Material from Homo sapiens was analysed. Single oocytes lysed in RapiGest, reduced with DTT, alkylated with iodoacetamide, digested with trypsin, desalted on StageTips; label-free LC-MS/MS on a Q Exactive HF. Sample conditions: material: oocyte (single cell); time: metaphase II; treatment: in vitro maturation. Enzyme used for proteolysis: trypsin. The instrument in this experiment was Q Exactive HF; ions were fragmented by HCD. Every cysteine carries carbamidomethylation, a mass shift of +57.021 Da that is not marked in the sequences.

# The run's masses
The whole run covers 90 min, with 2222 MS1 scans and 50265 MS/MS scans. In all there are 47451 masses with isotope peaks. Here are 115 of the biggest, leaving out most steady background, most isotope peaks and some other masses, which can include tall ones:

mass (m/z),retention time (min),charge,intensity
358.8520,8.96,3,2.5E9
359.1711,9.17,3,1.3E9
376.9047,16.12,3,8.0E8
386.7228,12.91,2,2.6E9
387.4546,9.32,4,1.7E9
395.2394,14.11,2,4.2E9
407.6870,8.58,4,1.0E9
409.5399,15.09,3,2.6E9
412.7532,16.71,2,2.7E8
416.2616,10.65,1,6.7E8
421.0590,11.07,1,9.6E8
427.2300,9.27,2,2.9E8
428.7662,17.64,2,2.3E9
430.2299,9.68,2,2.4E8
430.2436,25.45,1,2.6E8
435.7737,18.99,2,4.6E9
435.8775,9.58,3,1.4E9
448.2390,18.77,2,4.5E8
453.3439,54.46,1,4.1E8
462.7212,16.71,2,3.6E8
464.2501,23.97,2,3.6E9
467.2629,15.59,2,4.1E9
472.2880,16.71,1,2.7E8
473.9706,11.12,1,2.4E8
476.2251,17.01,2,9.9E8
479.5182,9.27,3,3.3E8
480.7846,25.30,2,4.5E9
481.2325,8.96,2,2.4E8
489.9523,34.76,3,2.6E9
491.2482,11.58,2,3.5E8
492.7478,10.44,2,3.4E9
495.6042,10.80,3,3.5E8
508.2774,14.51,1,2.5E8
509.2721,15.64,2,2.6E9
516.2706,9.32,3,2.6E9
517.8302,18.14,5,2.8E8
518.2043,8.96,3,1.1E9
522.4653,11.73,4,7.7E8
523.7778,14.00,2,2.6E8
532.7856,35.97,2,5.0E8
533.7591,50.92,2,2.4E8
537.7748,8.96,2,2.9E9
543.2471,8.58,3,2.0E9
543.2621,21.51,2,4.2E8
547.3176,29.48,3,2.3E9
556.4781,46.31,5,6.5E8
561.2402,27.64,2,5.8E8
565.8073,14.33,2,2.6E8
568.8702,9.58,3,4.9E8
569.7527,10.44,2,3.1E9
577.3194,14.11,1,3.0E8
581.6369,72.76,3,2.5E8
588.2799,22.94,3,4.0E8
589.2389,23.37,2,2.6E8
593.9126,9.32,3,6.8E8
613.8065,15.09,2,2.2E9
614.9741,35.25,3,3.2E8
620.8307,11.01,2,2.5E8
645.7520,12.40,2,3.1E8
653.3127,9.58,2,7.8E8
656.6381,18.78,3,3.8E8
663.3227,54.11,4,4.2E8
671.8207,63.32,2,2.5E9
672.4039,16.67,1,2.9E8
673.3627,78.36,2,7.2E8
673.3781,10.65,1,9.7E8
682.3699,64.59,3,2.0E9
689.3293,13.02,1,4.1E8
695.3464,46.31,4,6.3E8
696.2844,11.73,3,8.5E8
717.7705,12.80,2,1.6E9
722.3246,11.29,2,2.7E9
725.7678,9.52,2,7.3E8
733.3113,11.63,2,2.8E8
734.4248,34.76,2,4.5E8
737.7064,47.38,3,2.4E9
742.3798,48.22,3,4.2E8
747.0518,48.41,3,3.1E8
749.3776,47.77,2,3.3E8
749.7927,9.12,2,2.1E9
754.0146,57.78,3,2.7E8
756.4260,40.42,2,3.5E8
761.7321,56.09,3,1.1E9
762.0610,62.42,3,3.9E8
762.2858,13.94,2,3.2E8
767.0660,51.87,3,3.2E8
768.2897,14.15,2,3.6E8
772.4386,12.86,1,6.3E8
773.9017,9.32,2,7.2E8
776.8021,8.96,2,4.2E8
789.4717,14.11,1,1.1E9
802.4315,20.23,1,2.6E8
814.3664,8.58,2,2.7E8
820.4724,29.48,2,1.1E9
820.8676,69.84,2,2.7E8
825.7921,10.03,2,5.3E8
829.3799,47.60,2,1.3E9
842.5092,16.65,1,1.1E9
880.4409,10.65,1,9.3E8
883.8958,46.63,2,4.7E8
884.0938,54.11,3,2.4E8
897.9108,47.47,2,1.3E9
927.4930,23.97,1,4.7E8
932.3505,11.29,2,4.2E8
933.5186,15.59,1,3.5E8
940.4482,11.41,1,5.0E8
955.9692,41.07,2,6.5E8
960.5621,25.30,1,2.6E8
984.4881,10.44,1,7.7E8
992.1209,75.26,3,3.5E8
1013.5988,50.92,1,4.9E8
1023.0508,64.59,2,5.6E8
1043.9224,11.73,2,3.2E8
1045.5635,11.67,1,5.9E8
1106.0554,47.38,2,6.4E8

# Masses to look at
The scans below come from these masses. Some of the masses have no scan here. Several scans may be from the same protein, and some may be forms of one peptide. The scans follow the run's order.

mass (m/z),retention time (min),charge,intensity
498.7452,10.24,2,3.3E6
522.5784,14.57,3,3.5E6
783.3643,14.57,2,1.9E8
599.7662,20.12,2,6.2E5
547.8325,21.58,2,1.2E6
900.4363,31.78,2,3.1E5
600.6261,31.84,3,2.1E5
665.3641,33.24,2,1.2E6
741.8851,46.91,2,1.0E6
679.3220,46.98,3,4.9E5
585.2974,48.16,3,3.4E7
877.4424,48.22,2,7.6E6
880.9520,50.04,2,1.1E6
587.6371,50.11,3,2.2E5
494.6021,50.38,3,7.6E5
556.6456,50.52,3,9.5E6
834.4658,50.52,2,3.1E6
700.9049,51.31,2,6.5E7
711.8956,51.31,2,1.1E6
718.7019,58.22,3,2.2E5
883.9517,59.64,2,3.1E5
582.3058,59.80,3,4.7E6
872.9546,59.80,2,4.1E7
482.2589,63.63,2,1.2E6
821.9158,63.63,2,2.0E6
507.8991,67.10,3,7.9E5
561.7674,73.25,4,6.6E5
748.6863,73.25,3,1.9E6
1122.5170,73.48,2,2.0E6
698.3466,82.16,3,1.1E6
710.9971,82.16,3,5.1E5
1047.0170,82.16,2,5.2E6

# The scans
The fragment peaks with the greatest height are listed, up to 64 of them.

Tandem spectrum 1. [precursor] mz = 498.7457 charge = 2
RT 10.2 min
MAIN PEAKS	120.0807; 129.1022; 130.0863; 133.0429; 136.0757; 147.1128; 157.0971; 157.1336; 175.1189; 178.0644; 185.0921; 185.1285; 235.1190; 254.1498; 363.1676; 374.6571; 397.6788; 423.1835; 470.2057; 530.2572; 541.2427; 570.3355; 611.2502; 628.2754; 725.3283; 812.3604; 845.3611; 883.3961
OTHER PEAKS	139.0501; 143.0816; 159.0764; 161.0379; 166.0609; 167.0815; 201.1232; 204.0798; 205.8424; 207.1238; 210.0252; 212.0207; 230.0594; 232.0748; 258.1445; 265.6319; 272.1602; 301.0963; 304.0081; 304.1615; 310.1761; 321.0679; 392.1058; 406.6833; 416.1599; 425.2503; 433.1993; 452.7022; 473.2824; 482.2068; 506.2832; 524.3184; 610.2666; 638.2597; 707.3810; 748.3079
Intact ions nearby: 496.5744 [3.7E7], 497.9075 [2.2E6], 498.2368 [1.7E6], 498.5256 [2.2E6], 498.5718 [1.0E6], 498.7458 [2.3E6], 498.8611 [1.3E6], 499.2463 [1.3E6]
Ion assignments: 185.1285 -> b(2) | 157.1336 -> a(2) | 129.1022 -> y(1)-H2O | 725.3283 -> y(6) | 812.3604 -> y(7) | 363.1676 -> y(6)++ | 628.2754 -> y(5) | 136.0757 -> Imm-Y | 254.1498 -> b(3)-H2O | 147.1128 -> y(1) | 130.0863 -> y(1)-NH3 | 133.0429 -> Imm-C(cam) | 470.2057 -> y(3) | 397.6788 -> y(7)-H2O++ | 185.0921 -> int. SP | 541.2427 -> y(4) | 157.0971 -> int. SP-CO | 883.3961 -> y(8) | 611.2502 -> y(5)-NH3 | 159.0764 -> int. AS | 310.1761 -> y(2) | 416.1599 -> int. PSAC | 272.1602 -> b(3) | 433.1993 -> y(8)-H2O++ | 167.0815 -> int. SP-H2O | 610.2666 -> y(5)-H2O | 406.6833 -> y(7)++ | 204.0798 -> int. AC-CO | 232.0748 -> int. AC
Candidate sequences:
#1 LASPSACYK: 99%
From: Inactive protein-arginine deiminase type-6 (PADI6, Q6TGC4)

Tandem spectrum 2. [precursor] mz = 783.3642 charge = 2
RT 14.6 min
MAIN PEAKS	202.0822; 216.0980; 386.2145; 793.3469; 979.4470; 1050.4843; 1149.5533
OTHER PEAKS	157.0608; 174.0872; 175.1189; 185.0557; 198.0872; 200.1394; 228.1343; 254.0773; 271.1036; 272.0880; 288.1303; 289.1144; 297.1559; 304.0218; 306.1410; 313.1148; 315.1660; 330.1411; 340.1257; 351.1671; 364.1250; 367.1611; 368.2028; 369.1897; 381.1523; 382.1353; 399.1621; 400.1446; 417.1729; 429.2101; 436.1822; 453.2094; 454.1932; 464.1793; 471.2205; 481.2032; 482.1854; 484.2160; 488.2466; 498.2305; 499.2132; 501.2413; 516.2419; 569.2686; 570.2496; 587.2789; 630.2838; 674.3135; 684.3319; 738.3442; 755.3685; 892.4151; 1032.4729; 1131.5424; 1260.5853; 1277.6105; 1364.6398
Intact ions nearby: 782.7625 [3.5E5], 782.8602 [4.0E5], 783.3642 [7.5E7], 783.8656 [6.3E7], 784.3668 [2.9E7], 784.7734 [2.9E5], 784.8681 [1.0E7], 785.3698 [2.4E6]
Ion assignments: 386.2145 -> y(3) | 1050.4843 -> y(9) | 979.4470 -> y(8) | 793.3469 -> y(6) | 202.0822 -> b(2) | 1149.5533 -> y(10) | 216.0980 -> int. SQ | 892.4151 -> y(7) | 399.1621 -> b(4)-H2O | 501.2413 -> y(4) | 417.1729 -> b(4) | 289.1144 -> b(3) | 516.2419 -> b(5) | 630.2838 -> y(5) | 400.1446 -> b(4)-NH3 | 315.1660 -> int. SQV | 271.1036 -> b(3)-H2O | 175.1189 -> y(1) | 185.0557 -> b(2)-NH3 | 369.1897 -> y(3)-NH3 | 499.2132 -> b(5)-NH3 | 1277.6105 -> y(11) | 498.2305 -> b(5)-H2O | 488.2466 -> a(5) | 570.2496 -> b(6)-NH3 | 272.0880 -> b(3)-NH3 | 1364.6398 -> y(12) | 569.2686 -> b(6)-H2O | 198.0872 -> int. SQ-H2O | 1032.4729 -> y(9)-H2O | 228.1343 -> int. QV | 587.2789 -> b(6) | 297.1559 -> int. SQV-H2O | 330.1411 -> int. NSQ | 200.1394 -> int. QV-CO | 174.0872 -> a(2) | 368.2028 -> y(3)-H2O | 755.3685 -> b(8)-H2O | 484.2160 -> y(4)-NH3 | 1260.5853 -> y(11)-NH3 | 1131.5424 -> y(10)-H2O | 674.3135 -> b(7) | 429.2101 -> int. NSQV
Candidate sequences:
#1 SNSQVASVYEDPNR: 99%
From: Inactive protein-arginine deiminase type-6 (PADI6, Q6TGC4)

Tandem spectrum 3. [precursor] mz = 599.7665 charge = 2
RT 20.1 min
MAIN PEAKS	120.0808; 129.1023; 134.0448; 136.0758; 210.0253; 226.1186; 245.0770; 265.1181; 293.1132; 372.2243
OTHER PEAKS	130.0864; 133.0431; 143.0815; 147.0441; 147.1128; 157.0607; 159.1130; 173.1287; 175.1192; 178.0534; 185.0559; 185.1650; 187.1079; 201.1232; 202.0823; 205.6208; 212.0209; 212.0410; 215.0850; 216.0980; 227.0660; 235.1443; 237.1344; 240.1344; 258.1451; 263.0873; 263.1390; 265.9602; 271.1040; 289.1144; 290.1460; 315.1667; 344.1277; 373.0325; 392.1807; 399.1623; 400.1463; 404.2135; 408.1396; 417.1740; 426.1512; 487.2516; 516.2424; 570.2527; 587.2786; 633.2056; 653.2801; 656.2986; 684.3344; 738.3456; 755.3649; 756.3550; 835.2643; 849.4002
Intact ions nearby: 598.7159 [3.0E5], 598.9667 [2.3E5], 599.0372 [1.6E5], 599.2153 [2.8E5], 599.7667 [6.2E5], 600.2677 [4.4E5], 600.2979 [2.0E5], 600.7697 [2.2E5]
Compared with scan 2, the neutral mass is about 367.20 Da lighter. Shared peaks include scan 2's b(2), b(3), b(4), b(5) and b(6). Shifted by that mass: scan 2's y(4) to 134.0448 (y(1) here), y(5) to 263.0873 (y(2) here), y(6) to 426.1512 (y(3) here).
Ion assignments: 136.0758 -> Imm-Y | 245.0770 -> y(2)-H2O | 134.0448 -> y(1) | 202.0823 -> b(2) | 426.1512 -> y(3) | 263.0873 -> y(2) | 240.1344 -> int. VAS-H2O | 516.2424 -> b(5) | 258.1451 -> int. VAS | 399.1623 -> b(4)-H2O | 417.1740 -> b(4) | 408.1396 -> y(3)-H2O | 315.1667 -> int. SQV | 400.1463 -> b(4)-NH3 | 289.1144 -> b(3) | 755.3649 -> b(8)-H2O | 185.0559 -> b(2)-NH3 | 271.1040 -> b(3)-H2O | 656.2986 -> b(7)-H2O | 756.3550 -> b(8)-NH3 | 587.2786 -> b(6) | 392.1807 -> int. VYE | 570.2527 -> b(6)-NH3
Candidate sequences:
#1 SNSQVASVYED: 99%
From: Inactive protein-arginine deiminase type-6 (PADI6, Q6TGC4)

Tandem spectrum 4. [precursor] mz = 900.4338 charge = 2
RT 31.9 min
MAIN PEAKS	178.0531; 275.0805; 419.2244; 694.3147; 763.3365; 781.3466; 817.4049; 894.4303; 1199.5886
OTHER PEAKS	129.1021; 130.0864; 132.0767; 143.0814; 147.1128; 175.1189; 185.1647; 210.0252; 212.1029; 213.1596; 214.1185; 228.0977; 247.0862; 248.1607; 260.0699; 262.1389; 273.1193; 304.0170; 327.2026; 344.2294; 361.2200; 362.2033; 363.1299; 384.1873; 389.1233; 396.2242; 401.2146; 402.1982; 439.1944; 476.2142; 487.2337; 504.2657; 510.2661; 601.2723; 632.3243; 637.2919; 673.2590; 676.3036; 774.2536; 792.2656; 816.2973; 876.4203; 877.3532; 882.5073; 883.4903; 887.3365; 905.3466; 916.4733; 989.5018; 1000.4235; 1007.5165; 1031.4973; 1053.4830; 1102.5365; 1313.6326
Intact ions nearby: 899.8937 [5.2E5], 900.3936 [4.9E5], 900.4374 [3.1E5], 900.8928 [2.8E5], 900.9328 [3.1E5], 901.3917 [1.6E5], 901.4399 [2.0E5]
Ion assignments: 1199.5886 -> y(11) | 817.4049 -> y(7) | 916.4733 -> y(8) | 185.1647 -> a(2) | 129.1021 -> y(1)-H2O | 1031.4973 -> y(9) | 327.2026 -> b(3) | 147.1128 -> y(1) | 213.1596 -> b(2) | 1313.6326 -> y(12) | 389.1233 -> int. NCN | 262.1389 -> y(2) | 504.2657 -> y(4) | 130.0864 -> y(1)-NH3 | 1102.5365 -> y(10) | 632.3243 -> y(5) | 487.2337 -> b(4) | 601.2723 -> b(5)
Candidate sequences:
#1 LVNCNPADVGQQLEDK: 99%
From: Inactive protein-arginine deiminase type-6 (PADI6, Q6TGC4)

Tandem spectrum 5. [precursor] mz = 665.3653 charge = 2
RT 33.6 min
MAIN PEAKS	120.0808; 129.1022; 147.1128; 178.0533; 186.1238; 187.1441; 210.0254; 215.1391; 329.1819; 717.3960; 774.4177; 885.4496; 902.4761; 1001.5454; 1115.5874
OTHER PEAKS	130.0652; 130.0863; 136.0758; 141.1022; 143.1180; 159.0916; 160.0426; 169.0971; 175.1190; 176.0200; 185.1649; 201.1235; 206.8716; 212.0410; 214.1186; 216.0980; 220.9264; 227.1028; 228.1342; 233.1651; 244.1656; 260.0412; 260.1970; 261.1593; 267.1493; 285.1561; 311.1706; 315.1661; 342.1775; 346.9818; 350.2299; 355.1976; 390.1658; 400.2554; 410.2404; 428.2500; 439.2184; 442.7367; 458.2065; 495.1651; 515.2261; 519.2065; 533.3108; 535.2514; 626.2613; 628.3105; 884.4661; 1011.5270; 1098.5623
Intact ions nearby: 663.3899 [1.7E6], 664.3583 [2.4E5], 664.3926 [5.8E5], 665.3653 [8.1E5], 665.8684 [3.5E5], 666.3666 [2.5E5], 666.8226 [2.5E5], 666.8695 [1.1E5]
Ion assignments: 187.1441 -> a(2) | 774.4177 -> y(7) | 329.1819 -> b(3) | 885.4496 -> y(8)-NH3 | 215.1391 -> b(2) | 186.1238 -> int. NV-CO | 902.4761 -> y(8) | 1115.5874 -> y(10) | 717.3960 -> y(6) | 147.1128 -> y(1) | 1001.5454 -> y(9) | 129.1022 -> y(1)-H2O | 214.1186 -> int. NV | 884.4661 -> y(8)-H2O | 428.2500 -> b(4) | 130.0863 -> y(1)-NH3 | 228.1342 -> int. LN | 400.2554 -> a(4) | 260.1970 -> y(2) | 533.3108 -> y(4) | 342.1775 -> int. NVQ | 1098.5623 -> y(10)-NH3 | 442.7367 -> y(8)-H2O++ | 285.1561 -> int. VQG | 311.1706 -> b(3)-H2O | 410.2404 -> b(4)-H2O | 458.2065 -> int. PSCI
Candidate sequences:
#1 TLNVQGPSCILK: 99%
From: Inactive protein-arginine deiminase type-6 (PADI6, Q6TGC4)

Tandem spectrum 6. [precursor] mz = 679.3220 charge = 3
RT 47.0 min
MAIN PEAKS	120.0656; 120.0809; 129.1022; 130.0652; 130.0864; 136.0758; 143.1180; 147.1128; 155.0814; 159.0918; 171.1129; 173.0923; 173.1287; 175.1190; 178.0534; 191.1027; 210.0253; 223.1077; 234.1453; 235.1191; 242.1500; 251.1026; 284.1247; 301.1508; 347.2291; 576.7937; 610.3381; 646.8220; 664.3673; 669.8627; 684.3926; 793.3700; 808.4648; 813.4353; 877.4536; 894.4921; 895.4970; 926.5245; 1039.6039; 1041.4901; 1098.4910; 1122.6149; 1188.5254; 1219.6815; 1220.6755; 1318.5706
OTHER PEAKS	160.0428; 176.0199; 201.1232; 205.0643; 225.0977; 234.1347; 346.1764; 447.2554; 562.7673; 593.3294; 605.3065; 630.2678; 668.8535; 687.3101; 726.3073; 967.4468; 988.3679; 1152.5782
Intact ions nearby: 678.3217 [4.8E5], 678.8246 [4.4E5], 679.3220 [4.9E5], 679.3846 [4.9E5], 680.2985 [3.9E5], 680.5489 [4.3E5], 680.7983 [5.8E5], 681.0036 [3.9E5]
Ion assignments: 136.0758 -> Imm-Y | 129.1022 -> y(1)-H2O | 793.3700 -> y(14)++ | 147.1128 -> y(1) | 223.1077 -> a(2) | 130.0864 -> y(1)-NH3 | 1318.5706 -> y(11) | 251.1026 -> b(2) | 1098.4910 -> y(9) | 967.4468 -> y(8) | 346.1764 -> b(3)-H2O | 726.3073 -> y(6)
Candidate sequences:
#1 YSLSPGIGYMIQD(-h2o)TEDHK: 10%
#2 YSLSPGIGYMIQDTED(-h2o)HK: 10%
#3 YSLSPGIGYMIQDT(-h2o)EDHK: 10%
#4 YSLSPGIGYMIQDTE(-h2o)DHK: 5%
From: Inactive protein-arginine deiminase type-6 (PADI6, Q6TGC4), if the peptide is right

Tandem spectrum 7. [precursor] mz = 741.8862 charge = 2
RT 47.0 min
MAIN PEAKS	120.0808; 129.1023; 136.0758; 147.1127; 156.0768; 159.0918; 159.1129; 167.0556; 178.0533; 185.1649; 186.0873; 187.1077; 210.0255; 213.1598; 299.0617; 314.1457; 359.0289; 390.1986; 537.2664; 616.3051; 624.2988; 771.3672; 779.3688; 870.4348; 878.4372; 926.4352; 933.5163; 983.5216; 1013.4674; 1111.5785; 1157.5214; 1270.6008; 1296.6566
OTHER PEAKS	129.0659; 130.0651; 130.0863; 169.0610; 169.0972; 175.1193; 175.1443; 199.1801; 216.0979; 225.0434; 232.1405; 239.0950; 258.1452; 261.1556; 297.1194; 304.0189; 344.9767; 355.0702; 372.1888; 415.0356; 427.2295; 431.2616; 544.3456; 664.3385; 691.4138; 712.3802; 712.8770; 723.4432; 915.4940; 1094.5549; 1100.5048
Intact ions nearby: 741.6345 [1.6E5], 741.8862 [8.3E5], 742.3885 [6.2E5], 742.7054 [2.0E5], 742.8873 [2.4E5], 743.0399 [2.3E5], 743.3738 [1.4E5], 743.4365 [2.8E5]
Ion assignments: 616.3051 -> y(6) | 1157.5214 -> y(11) | 185.1649 -> a(2) | 213.1598 -> b(2) | 779.3688 -> y(7) | 120.0808 -> Imm-F | 136.0758 -> Imm-Y | 1270.6008 -> y(12) | 926.4352 -> y(8) | 1013.4674 -> y(9) | 175.1193 -> y(1) | 1100.5048 -> y(10) | 232.1405 -> y(2) | 258.1452 -> int. IGS
Candidate sequences:
#1 VLIGSSFYPSAEGR: 99%
From: Inactive protein-arginine deiminase type-6 (PADI6, Q6TGC4)

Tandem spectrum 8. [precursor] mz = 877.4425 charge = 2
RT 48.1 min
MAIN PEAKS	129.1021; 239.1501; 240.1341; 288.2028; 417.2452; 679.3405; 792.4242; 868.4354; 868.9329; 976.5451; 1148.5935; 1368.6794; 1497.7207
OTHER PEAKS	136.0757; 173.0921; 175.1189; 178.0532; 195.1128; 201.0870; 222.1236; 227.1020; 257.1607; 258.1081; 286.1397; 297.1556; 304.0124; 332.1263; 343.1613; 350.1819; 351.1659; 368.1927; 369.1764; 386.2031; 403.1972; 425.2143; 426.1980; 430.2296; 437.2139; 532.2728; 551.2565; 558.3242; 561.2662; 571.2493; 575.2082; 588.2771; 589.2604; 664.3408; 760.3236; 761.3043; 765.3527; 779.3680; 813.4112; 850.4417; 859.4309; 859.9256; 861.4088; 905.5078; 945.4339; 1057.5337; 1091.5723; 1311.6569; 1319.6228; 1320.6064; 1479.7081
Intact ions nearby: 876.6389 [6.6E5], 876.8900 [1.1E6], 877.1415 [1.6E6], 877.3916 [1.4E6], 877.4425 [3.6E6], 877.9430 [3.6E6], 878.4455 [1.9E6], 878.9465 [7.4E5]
Ion assignments: 868.9329 -> parent-NH3++ | 868.4354 -> parent-H2O++ | 1148.5935 -> y(10) | 239.1501 -> b(2)-H2O | 1497.7207 -> y(13) | 976.5451 -> y(8) | 1368.6794 -> y(12) | 240.1341 -> b(2)-NH3 | 792.4242 -> y(6) | 679.3405 -> y(5) | 417.2452 -> y(3) | 288.2028 -> y(2) | 905.5078 -> y(7) | 386.2031 -> b(3) | 175.1189 -> y(1) | 1311.6569 -> y(11) | 813.4112 -> y(14)++ | 369.1764 -> b(3)-NH3 | 1091.5723 -> y(9) | 532.2728 -> y(4) | 1479.7081 -> y(13)-H2O | 588.2771 -> b(5)-H2O | 257.1607 -> b(2) | 426.1980 -> b(4)-NH3 | 761.3043 -> b(7)-NH3 | 589.2604 -> b(5)-NH3 | 760.3236 -> b(7)-H2O | 368.1927 -> b(3)-H2O | 136.0757 -> Imm-Y | 945.4339 -> b(9)-NH3 | 1319.6228 -> b(12)-H2O | 1320.6064 -> b(12)-NH3 | 1057.5337 -> b(10)-H2O | 425.2143 -> b(4)-H2O
Candidate sequences:
#1 QKEGYGDALLFDELR: 99%
From: Inactive protein-arginine deiminase type-6 (PADI6, Q6TGC4)

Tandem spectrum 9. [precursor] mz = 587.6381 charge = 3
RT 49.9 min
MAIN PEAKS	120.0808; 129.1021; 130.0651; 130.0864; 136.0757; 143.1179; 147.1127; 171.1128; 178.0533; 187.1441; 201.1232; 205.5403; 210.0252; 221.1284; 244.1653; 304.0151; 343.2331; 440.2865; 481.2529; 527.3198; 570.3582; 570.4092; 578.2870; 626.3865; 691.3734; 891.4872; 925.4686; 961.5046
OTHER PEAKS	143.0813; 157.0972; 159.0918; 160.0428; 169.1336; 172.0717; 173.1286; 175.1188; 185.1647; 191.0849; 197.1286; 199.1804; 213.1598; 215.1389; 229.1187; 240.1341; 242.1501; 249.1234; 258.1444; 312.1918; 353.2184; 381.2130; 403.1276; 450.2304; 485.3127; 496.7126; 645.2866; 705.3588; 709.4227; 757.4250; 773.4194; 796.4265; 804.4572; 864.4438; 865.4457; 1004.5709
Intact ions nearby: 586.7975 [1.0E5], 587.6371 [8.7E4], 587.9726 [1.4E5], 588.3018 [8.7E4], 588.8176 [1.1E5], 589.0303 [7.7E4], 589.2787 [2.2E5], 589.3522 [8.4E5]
Ion assignments: 440.2865 -> y(4) | 143.1179 -> a(2) | 129.1021 -> y(1)-H2O | 171.1128 -> b(2) | 527.3198 -> y(5) | 147.1127 -> y(1) | 626.3865 -> y(6) | 130.0864 -> y(1)-NH3 | 343.2331 -> y(3) | 258.1444 -> b(3) | 773.4194 -> y(7) | 709.4227 -> y(7)-CH4SO | 240.1341 -> b(3)-H2O | 381.2130 -> int. VSPP
Candidate sequences:
#1 VASMDSIGNLM(ox)VSPPVK: 90%
#2 VASM(ox)DSIGNLMVSPPVK: 10%
From: Inactive protein-arginine deiminase type-6 (PADI6, Q6TGC4)

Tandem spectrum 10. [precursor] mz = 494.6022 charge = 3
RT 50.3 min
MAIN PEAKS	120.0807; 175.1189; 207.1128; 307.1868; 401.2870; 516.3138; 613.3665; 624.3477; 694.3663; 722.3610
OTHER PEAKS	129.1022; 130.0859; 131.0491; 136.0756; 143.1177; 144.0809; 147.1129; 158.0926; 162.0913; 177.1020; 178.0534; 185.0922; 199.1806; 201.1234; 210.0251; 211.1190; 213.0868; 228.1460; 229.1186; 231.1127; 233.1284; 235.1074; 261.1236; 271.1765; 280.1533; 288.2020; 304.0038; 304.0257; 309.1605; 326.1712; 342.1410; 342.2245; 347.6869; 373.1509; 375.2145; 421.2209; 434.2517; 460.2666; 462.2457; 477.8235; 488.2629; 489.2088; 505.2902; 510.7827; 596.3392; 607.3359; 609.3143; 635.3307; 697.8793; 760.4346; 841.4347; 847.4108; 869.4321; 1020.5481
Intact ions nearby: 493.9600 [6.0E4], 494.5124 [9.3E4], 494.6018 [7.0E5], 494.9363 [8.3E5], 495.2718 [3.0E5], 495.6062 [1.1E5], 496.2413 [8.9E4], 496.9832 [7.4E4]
Ion assignments: 120.0807 -> Imm-F | 613.3665 -> y(5) | 207.1128 -> a(2) | 624.3477 -> y(10)++ | 401.2870 -> y(3) | 722.3610 -> b(6) | 516.3138 -> y(4) | 694.3663 -> a(6) | 307.1868 -> y(5)++ | 175.1189 -> y(1) | 841.4347 -> a(7) | 869.4321 -> b(7) | 462.2457 -> b(4) | 1020.5481 -> y(8) | 213.0868 -> int. PD | 235.1074 -> b(2) | 326.1712 -> int. PDL | 233.1284 -> int. PY-CO | 228.1460 -> int. AR | 697.8793 -> y(11)++ | 136.0756 -> Imm-Y | 288.2020 -> y(2) | 760.4346 -> y(6) | 271.1765 -> y(2)-NH3 | 158.0926 -> y(1)-NH3 | 185.0922 -> int. PD-CO | 596.3392 -> y(5)-NH3 | 280.1533 -> b(5)++ | 261.1236 -> int. PY | 201.1234 -> int. DL-CO | 434.2517 -> a(4) | 510.7827 -> y(8)++ | 229.1186 -> int. DL | 375.2145 -> int. FAR | 488.2629 -> int. ARPY
Candidate sequences:
#1 SFARPYFPDLLR: 99%
From: Inactive protein-arginine deiminase type-6 (PADI6, Q6TGC4)

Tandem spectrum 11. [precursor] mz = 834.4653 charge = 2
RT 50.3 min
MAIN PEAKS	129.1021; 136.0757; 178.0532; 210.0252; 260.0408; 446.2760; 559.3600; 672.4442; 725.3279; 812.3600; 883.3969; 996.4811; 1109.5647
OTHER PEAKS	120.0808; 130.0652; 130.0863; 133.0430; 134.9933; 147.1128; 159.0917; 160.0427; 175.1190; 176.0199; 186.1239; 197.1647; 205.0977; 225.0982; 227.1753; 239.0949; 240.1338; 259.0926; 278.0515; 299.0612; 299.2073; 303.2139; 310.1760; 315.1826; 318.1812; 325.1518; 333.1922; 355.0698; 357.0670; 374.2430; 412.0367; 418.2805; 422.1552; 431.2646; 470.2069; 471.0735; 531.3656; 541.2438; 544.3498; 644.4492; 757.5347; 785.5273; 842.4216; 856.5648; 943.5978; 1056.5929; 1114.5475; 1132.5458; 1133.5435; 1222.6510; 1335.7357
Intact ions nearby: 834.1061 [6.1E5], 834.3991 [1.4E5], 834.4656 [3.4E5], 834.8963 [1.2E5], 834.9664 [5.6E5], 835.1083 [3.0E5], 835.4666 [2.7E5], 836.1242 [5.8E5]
Relative to scan 1, the neutral mass is about 671.44 Da heavier. The peaks in common include that scan's y(1), y(2), y(3), y(4), y(6), y(7) and y(8). Moved by the same mass: scan 1's b(2) to 856.5648 (b(8) here), b(3) to 943.5978 (b(9) here).
Ion assignments: 725.3279 -> y(6) | 883.3969 -> y(8) | 996.4811 -> y(9) | 1109.5647 -> y(10) | 812.3600 -> y(7) | 559.3600 -> b(5) | 129.1021 -> y(1)-H2O | 136.0757 -> Imm-Y | 672.4442 -> b(6) | 446.2760 -> b(4) | 531.3656 -> a(5) | 470.2069 -> y(3) | 1222.6510 -> y(11) | 785.5273 -> b(7) | 318.1812 -> int. GFL | 418.2805 -> a(4) | 147.1128 -> y(1) | 310.1760 -> y(2) | 943.5978 -> b(9) | 644.4492 -> a(6) | 856.5648 -> b(8) | 333.1922 -> b(3) | 130.0863 -> y(1)-NH3 | 431.2646 -> int. GFLL | 541.2438 -> y(4) | 120.0808 -> Imm-F | 227.1753 -> int. LL | 1335.7357 -> y(12) | 133.0430 -> Imm-C(cam) | 186.1239 -> b(2) | 757.5347 -> a(7) | 374.2430 -> int. FLL | 315.1826 -> b(3)-H2O | 205.0977 -> int. GF
Candidate sequences:
#1 KGFLLLLASPSACYK: 99%
From: Inactive protein-arginine deiminase type-6 (PADI6, Q6TGC4)

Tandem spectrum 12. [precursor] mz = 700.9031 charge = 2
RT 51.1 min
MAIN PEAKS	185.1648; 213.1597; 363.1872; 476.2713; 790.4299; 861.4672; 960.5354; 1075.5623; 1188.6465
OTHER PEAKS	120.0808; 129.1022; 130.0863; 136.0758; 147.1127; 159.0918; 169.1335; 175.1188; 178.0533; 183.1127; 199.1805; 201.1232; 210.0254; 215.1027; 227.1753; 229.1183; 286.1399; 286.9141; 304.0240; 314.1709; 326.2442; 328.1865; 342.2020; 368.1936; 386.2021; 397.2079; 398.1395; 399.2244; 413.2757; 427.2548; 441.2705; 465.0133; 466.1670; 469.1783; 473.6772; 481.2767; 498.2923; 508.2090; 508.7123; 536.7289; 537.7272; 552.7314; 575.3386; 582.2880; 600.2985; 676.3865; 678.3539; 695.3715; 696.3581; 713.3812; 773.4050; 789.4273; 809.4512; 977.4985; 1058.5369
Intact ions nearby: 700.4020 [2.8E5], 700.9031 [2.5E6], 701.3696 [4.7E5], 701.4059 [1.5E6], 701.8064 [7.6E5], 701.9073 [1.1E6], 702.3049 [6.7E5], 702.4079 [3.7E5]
Ion assignments: 185.1648 -> a(2) | 213.1597 -> b(2) | 1075.5623 -> y(10) | 861.4672 -> y(8) | 1188.6465 -> y(11) | 363.1872 -> y(3) | 960.5354 -> y(9) | 790.4299 -> y(7) | 476.2713 -> y(4) | 229.1183 -> int. ID | 441.2705 -> b(4) | 328.1865 -> int. IDV | 199.1805 -> int. LI-CO | 342.2020 -> int. LID | 147.1127 -> y(1) | 201.1232 -> int. TV | 676.3865 -> y(6) | 575.3386 -> y(5) | 129.1022 -> y(1)-H2O | 227.1753 -> int. LI | 130.0863 -> y(1)-NH3 | 386.2021 -> int. VANT | 183.1127 -> int. TV-H2O | 399.2244 -> int. IDVA | 326.2442 -> b(3) | 215.1027 -> int. DV | 1058.5369 -> y(10)-NH3 | 773.4050 -> y(7)-NH3 | 286.1399 -> int. DVA | 413.2757 -> a(4)
Candidate sequences:
#1 VLIDVANTVISEK: 99%
From: Inactive protein-arginine deiminase type-6 (PADI6, Q6TGC4)

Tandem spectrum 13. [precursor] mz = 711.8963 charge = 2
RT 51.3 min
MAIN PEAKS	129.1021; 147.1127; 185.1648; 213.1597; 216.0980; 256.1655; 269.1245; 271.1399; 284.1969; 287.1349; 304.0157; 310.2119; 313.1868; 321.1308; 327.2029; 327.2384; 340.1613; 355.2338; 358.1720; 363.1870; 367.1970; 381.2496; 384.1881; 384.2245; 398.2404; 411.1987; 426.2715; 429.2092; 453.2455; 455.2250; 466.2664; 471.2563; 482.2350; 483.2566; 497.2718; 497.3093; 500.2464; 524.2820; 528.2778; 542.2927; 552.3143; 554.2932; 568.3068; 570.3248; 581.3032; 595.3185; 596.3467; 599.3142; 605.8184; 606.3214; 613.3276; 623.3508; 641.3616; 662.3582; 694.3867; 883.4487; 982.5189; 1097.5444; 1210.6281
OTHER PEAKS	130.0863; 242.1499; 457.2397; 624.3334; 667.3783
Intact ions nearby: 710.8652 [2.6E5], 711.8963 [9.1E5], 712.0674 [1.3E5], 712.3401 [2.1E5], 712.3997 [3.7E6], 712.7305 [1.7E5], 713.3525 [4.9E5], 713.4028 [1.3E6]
Ion assignments: none made
Candidate sequences: unassigned

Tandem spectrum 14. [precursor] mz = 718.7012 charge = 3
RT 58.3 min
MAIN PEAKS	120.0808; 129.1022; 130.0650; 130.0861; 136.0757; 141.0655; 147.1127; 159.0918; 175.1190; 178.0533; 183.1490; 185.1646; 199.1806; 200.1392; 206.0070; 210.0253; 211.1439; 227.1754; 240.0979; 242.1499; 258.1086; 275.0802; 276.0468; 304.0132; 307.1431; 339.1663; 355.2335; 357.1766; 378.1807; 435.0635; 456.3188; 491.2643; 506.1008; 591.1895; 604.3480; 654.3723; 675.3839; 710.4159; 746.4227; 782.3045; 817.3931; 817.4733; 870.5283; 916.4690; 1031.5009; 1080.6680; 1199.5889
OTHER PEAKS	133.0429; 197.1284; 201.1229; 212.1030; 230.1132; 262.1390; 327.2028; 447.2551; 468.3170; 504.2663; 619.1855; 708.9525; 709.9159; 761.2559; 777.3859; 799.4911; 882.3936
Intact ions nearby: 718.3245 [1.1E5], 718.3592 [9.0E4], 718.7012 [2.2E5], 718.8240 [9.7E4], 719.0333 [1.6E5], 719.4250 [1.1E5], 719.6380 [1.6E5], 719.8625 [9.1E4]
Relative to scan 4, this peptide measures about 354.23 Da heavier. The peaks in common include that scan's y(1), y(2), y(4), y(8), y(9) and y(11).
Ion assignments: 242.1499 -> b(3) | 129.1022 -> y(1)-H2O | 147.1127 -> y(1) | 1031.5009 -> y(9) | 355.2335 -> b(4) | 1199.5889 -> y(11) | 130.0861 -> y(1)-NH3 | 916.4690 -> y(8) | 133.0429 -> Imm-C(cam) | 468.3170 -> b(5) | 504.2663 -> y(4) | 262.1390 -> y(2)
Candidate sequences:
#1 GAILLVNCNPADVGQQLEDK: 99%
From: Inactive protein-arginine deiminase type-6 (PADI6, Q6TGC4)

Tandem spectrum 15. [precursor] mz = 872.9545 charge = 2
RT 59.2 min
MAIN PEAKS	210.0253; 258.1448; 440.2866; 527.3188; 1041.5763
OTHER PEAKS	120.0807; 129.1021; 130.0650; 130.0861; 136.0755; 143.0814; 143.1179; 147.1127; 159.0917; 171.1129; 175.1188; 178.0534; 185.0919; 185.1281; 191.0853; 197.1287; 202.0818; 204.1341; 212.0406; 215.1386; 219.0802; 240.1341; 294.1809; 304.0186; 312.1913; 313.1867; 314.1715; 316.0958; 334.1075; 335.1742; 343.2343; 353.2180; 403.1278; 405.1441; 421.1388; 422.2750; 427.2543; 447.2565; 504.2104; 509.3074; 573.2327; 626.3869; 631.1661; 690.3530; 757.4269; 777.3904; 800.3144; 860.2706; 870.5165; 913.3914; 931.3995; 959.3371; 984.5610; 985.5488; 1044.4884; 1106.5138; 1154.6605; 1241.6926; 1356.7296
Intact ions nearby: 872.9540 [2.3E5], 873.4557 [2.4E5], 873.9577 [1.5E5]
Relative to scan 9, this peptide measures about 16.00 Da lighter. The peaks in common include that scan's b(2), b(3), y(1), y(3), y(4), y(5) and y(6). Moved by the same mass: that scan's y(7) to 757.4269.
Ion assignments: 440.2866 -> y(4) | 1041.5763 -> y(10) | 527.3188 -> y(5) | 258.1448 -> b(3) | 757.4269 -> y(7) | 171.1129 -> b(2) | 343.2343 -> y(3) | 1241.6926 -> y(12) | 147.1127 -> y(1) | 334.1075 -> int. SMD | 1356.7296 -> y(13) | 240.1341 -> b(3)-H2O | 1154.6605 -> y(11) | 626.3869 -> y(6) | 143.1179 -> a(2) | 405.1441 -> int. ASMD | 219.0802 -> int. SM | 129.1021 -> y(1)-H2O | 422.2750 -> y(4)-H2O | 870.5165 -> y(8) | 984.5610 -> y(9) | 191.0853 -> int. SM-CO | 573.2327 -> b(6)-H2O | 130.0861 -> y(1)-NH3 | 294.1809 -> int. PPV | 504.2104 -> b(5) | 509.3074 -> y(5)-H2O | 316.0958 -> int. SMD-H2O | 185.0919 -> int. SP | 197.1287 -> int. PV | 421.1388 -> int. SMDS
Candidate sequences:
#1 VASMDSIGNLMVSPPVK: 99%
From: Inactive protein-arginine deiminase type-6 (PADI6, Q6TGC4)

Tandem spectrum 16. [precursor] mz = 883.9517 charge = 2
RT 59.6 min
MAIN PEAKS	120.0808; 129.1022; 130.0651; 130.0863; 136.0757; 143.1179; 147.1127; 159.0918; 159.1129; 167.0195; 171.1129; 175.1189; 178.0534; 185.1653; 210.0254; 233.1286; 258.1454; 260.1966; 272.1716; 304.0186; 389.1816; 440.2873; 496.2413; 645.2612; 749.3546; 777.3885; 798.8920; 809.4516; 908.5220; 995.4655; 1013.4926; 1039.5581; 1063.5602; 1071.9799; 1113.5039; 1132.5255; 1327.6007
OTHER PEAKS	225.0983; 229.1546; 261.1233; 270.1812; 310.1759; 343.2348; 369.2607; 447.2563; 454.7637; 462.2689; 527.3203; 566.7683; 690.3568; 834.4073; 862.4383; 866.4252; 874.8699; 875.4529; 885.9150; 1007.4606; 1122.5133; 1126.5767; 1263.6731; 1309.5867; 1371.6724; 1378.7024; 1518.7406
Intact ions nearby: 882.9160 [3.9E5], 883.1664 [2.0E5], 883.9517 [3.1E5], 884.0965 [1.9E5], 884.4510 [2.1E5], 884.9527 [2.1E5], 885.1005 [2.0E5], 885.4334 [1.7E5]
Ion assignments: none made
Candidate sequences: unassigned

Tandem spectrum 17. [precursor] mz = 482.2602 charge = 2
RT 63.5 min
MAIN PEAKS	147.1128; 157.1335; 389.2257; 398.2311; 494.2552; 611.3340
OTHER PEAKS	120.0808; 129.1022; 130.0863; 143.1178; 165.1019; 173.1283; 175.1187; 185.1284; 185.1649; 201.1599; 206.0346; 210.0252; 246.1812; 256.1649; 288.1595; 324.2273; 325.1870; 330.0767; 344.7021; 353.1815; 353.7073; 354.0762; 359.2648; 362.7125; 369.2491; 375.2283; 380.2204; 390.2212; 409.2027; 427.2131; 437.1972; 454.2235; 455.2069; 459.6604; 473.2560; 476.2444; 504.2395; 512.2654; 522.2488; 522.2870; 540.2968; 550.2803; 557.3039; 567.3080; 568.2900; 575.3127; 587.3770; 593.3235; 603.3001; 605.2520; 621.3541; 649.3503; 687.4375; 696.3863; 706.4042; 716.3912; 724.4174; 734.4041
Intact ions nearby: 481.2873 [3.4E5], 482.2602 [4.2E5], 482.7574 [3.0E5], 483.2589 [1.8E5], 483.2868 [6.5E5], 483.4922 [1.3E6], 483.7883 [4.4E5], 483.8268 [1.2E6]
Ion assignments: 147.1128 -> y(1) | 130.0863 -> y(1)-NH3 | 129.1022 -> y(1)-H2O | 246.1812 -> y(2) | 359.2648 -> y(3) | 473.2560 -> parent-H2O++
Candidate sequences:
#1 KESMELVK: 50%
#2 FNDVLEVK: 15%
From: Leukemia inhibitory factor receptor (LIFR, P42702), if the peptide is right

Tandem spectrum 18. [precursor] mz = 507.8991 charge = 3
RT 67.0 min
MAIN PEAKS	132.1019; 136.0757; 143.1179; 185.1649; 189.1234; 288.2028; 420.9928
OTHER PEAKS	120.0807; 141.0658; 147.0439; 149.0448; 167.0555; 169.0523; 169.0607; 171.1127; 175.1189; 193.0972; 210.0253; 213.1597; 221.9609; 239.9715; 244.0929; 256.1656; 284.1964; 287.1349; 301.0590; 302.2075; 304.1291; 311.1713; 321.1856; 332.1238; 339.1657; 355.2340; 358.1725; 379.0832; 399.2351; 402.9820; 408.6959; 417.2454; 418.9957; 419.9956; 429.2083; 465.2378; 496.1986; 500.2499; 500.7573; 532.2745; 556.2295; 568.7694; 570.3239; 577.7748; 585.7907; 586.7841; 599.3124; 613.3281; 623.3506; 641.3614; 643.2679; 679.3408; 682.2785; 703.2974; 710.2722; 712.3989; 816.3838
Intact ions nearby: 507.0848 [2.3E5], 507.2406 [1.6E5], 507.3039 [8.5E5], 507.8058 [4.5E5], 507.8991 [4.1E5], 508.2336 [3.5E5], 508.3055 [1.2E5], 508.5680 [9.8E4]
Compared with scan 8, this peptide measures about 232.19 Da lighter. Shared peaks include that scan's y(1), y(2) and y(3).
Ion assignments: 136.0757 -> Imm-Y | 288.2028 -> y(2) | 120.0807 -> Imm-F | 175.1189 -> y(1) | 399.2351 -> y(3)-H2O | 169.0607 -> b(2)-H2O | 577.7748 -> y(10)-H2O++ | 417.2454 -> y(3) | 408.6959 -> y(6)++ | 465.2378 -> y(7)++ | 703.2974 -> y(5) | 556.2295 -> y(4) | 816.3838 -> y(6) | 332.1238 -> b(3)-H2O | 500.7573 -> y(8)++ | 244.0929 -> int. GDA | 586.7841 -> y(10)++
Candidate sequences:
#1 EGYGDALLFDELR with an aluminium ion in place of three protons (+23.958 Da) (unlocalised): 90%
From: Inactive protein-arginine deiminase type-6 (PADI6, Q6TGC4)

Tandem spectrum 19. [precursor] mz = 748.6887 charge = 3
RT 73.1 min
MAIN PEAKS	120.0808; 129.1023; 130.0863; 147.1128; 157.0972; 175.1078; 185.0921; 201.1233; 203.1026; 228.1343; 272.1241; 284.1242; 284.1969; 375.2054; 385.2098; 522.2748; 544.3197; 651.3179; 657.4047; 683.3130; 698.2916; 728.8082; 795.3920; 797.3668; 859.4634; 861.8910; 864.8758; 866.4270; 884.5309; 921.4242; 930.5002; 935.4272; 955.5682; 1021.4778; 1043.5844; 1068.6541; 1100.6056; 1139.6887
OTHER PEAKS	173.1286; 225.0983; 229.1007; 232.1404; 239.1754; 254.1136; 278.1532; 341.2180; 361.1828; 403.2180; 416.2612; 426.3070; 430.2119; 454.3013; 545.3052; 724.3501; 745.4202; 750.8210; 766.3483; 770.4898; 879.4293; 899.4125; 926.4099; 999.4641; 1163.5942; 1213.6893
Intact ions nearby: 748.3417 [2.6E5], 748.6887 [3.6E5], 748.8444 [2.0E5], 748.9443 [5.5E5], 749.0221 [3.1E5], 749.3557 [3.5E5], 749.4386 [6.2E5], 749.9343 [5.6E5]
Ion assignments: 375.2054 -> y(3) | 130.0863 -> y(1)-NH3 | 175.1078 -> a(2) | 272.1241 -> b(3)-H2O | 120.0808 -> Imm-F | 147.1128 -> y(1) | 203.1026 -> b(2) | 921.4242 -> y(16)++ | 129.1023 -> y(1)-H2O | 864.8758 -> y(15)++ | 185.0921 -> b(2)-H2O | 522.2748 -> y(4) | 651.3179 -> y(5) | 385.2098 -> b(4)-H2O | 1021.4778 -> y(18)++ | 750.8210 -> y(13)++ | 403.2180 -> b(4) | 278.1532 -> y(2) | 879.4293 -> y(7) | 766.3483 -> y(6)
Candidate sequences:
#1 TTSLILDTPQAADLDEFPMK and a potassium ion in place of a proton (+37.956 Da), position not fixed by the fragments: 90%
From: Inactive protein-arginine deiminase type-6 (PADI6, Q6TGC4)

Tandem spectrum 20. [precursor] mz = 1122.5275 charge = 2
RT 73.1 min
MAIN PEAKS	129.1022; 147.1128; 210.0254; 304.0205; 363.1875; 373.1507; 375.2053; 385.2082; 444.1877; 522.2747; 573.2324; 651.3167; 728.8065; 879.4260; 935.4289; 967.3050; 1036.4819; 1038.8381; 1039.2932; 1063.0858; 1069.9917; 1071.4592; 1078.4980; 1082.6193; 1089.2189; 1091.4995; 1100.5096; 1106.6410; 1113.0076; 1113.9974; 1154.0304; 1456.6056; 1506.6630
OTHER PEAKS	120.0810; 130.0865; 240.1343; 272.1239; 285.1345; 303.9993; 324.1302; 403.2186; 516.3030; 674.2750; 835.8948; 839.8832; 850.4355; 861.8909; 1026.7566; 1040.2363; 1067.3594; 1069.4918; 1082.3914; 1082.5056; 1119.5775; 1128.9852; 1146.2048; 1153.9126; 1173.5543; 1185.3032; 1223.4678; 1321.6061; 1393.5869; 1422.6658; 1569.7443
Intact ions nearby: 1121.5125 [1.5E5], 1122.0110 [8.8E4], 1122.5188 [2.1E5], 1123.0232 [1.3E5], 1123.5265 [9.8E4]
Ion assignments: 375.2053 -> y(3) | 129.1022 -> y(1)-H2O | 1091.4995 -> b(10)-NH3 | 147.1128 -> y(1) | 522.2747 -> y(4) | 879.4260 -> y(7) | 651.3167 -> y(5) | 385.2082 -> b(4)-H2O | 403.2186 -> b(4) | 120.0810 -> Imm-F | 130.0865 -> y(1)-NH3 | 272.1239 -> b(3)-H2O | 516.3030 -> b(5)
Candidate sequences:
#1 TTSLILDTPQAADLDEFPMK with a calcium ion in place of two protons (+37.947 Da) (unlocalised): 40%
From: Inactive protein-arginine deiminase type-6 (PADI6, Q6TGC4), if the peptide is right

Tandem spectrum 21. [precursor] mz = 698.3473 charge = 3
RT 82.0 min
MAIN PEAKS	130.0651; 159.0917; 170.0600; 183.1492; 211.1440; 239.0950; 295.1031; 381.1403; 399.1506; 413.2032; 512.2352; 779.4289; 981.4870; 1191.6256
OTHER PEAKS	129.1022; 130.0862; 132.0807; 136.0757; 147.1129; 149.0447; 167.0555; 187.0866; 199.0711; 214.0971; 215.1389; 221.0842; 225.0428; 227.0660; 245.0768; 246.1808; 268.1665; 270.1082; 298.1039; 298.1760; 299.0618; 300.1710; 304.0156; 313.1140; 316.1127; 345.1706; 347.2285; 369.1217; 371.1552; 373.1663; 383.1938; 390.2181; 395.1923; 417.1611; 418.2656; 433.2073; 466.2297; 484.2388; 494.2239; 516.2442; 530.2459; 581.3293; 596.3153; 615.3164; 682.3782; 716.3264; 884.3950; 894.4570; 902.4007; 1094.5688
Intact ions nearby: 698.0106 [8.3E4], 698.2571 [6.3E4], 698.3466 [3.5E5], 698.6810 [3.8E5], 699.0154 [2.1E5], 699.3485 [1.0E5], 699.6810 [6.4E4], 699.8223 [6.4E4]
Ion assignments: 159.0917 -> Imm-W | 779.4289 -> y(7) | 1191.6256 -> y(11) | 981.4870 -> y(9) | 399.1506 -> b(4)-H2O | 183.1492 -> int. PL-CO | 211.1440 -> int. PL | 512.2352 -> b(5)-H2O | 413.2032 -> int. PLSD | 596.3153 -> y(11)++ | 390.2181 -> y(7)++ | 1094.5688 -> y(10) | 373.1663 -> int. WW | 894.4570 -> y(8) | 418.2656 -> y(4) | 300.1710 -> int. IW | 345.1706 -> int. WW-CO | 245.0768 -> b(2) | 581.3293 -> y(5) | 147.1129 -> y(1) | 417.1611 -> b(4) | 347.2285 -> y(3) | 716.3264 -> b(6) | 129.1022 -> y(1)-H2O | 298.1760 -> int. PLS | 530.2459 -> b(5) | 227.0660 -> b(2)-H2O | 298.1039 -> b(3)-H2O | 682.3782 -> y(6) | 316.1127 -> b(3) | 136.0757 -> Imm-Y | 433.2073 -> int. PTYA | 884.3950 -> b(7)-H2O | 130.0862 -> y(1)-NH3 | 902.4007 -> b(7) | 215.1389 -> int. TI | 246.1808 -> y(2)
Candidate sequences:
#1 EDATIWWPLSDPTYATVK: 99%
From: Inactive protein-arginine deiminase type-6 (PADI6, Q6TGC4)

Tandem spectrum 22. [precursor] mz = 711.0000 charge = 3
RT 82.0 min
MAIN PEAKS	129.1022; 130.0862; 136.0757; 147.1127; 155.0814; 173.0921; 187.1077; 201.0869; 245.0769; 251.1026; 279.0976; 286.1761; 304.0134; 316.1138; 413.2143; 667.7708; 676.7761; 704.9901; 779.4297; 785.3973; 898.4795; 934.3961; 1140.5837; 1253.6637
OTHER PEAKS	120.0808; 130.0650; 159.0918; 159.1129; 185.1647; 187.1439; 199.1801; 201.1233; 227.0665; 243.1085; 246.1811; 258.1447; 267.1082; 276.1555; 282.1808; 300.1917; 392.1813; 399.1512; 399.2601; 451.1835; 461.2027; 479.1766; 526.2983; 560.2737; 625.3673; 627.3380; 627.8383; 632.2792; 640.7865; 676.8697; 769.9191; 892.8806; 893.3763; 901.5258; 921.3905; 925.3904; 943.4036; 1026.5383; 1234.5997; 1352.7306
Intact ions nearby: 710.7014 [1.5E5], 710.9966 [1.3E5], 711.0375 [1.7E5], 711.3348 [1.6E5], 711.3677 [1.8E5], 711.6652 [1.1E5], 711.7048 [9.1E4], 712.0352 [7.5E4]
Ion assignments: 316.1138 -> b(3) | 136.0757 -> Imm-Y | 147.1127 -> y(1) | 130.0862 -> y(1)-NH3 | 129.1022 -> y(1)-H2O | 779.4297 -> y(7) | 286.1761 -> int. ATI | 245.0769 -> b(2) | 704.9901 -> parent-H2O+++ | 227.0665 -> b(2)-H2O | 246.1811 -> y(2) | 159.0918 -> Imm-W | 201.1233 -> y(4)-NH3++ | 399.1512 -> b(4)-H2O
Candidate sequences:
#1 EDATIWWPLSDPTYATVK, carrying a potassium ion in place of a proton (+37.956 Da) at an undetermined site: 40%
From: Inactive protein-arginine deiminase type-6 (PADI6, Q6TGC4), if the peptide is right

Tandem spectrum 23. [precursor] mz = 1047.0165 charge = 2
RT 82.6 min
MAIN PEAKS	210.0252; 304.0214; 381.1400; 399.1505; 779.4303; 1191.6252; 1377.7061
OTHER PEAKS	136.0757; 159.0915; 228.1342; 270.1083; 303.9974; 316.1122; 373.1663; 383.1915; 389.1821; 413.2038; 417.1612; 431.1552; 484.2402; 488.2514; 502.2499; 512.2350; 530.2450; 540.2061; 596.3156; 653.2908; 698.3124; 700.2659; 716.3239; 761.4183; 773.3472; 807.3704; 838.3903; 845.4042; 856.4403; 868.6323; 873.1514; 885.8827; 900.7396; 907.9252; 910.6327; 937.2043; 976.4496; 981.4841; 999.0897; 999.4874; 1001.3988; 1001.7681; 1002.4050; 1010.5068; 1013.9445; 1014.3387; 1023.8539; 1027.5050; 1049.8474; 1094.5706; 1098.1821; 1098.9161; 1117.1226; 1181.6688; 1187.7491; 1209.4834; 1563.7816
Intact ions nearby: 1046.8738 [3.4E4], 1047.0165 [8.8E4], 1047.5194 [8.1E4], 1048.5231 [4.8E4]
The same neutral mass as scan 21, in a different charge state. The peaks in common include scan 21's b(4), b(5), b(6), y(7), y(9), y(10), y(11) and y(11)++.
Ion assignments: 1191.6252 -> y(11) | 779.4303 -> y(7) | 1377.7061 -> y(12) | 399.1505 -> b(4)-H2O | 1563.7816 -> y(13) | 512.2350 -> b(5)-H2O | 698.3124 -> b(6)-H2O | 417.1612 -> b(4) | 159.0915 -> Imm-W | 373.1663 -> int. WW | 981.4841 -> y(9) | 596.3156 -> y(11)++ | 136.0757 -> Imm-Y | 761.4183 -> y(7)-H2O | 530.2450 -> b(5) | 502.2499 -> a(5) | 413.2038 -> int. PLSD | 716.3239 -> b(6) | 1094.5706 -> y(10) | 316.1122 -> b(3)
Candidate sequences:
#1 EDATIWWPLSDPTYATVK: 90%
From: Inactive protein-arginine deiminase type-6 (PADI6, Q6TGC4)

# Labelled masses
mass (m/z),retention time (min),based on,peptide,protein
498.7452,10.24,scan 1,LASPSACYK,PADI6
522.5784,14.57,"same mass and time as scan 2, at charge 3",SNSQVASVYEDPNR,PADI6
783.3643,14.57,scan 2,SNSQVASVYEDPNR,PADI6
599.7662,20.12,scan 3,SNSQVASVYED,PADI6
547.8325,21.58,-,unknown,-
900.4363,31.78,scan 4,LVNCNPADVGQQLEDK,PADI6
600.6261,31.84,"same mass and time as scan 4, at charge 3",LVNCNPADVGQQLEDK,PADI6
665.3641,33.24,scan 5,TLNVQGPSCILK,PADI6
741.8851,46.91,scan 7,VLIGSSFYPSAEGR,PADI6
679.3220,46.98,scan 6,YSLSPGIGYMIQD(-h2o)TEDHK (only a guess),"PADI6, if the peptide is right"
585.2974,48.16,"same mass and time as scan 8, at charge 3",QKEGYGDALLFDELR,PADI6
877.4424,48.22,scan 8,QKEGYGDALLFDELR,PADI6
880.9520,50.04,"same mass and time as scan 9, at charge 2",VASMDSIGNLM(ox)VSPPVK (site uncertain),PADI6
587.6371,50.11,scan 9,VASMDSIGNLM(ox)VSPPVK (site uncertain),PADI6
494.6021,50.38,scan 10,SFARPYFPDLLR,PADI6
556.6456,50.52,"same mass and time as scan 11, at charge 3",KGFLLLLASPSACYK,PADI6
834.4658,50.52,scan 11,KGFLLLLASPSACYK,PADI6
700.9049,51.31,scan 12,VLIDVANTVISEK,PADI6
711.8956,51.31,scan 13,unknown,-
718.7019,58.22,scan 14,GAILLVNCNPADVGQQLEDK,PADI6
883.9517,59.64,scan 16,unknown,-
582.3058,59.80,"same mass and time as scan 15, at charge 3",VASMDSIGNLMVSPPVK,PADI6
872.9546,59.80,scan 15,VASMDSIGNLMVSPPVK,PADI6
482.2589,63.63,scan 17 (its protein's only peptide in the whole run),KESMELVK (uncertain),"LIFR, if the peptide is right (rests on one peptide)"
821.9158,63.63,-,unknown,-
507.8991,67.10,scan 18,"EGYGDALLFDELR, carrying an aluminium ion in place of three protons (+23.958 Da) at an undetermined site",PADI6
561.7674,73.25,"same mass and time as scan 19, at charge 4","TTSLILDTPQAADLDEFPMK plus a potassium ion in place of a proton (+37.956 Da), site not determined",PADI6
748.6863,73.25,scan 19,TTSLILDTPQAADLDEFPMK with a potassium ion in place of a proton (+37.956 Da) (unlocalised),PADI6
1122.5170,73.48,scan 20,TTSLILDTPQAADLDEFPMK with a calcium ion in place of two protons (+37.947 Da); the site is not settled (only a guess),"PADI6, if the peptide is right"
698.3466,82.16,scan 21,EDATIWWPLSDPTYATVK,PADI6
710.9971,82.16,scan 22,EDATIWWPLSDPTYATVK + a potassium ion in place of a proton (+37.956 Da) (site open) (only a guess),"PADI6, if the peptide is right"
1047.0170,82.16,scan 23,EDATIWWPLSDPTYATVK,PADI6

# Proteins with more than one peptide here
- Scans 1, 2, 3, 4, 5, 7, 8, 9, 10, 11, 12, 14, 15, 18, 19, 21 and 23: 15 peptides of Inactive protein-arginine deiminase type-6 (PADI6, Q6TGC4). These scans cover residues 56-86, 156-175, 193-204, 339-352, 372-391, 410-426, 437-450, 498-512, 518-532 and 608-619 of its 694 residues. Scans 6, 20 and 22 may belong here too.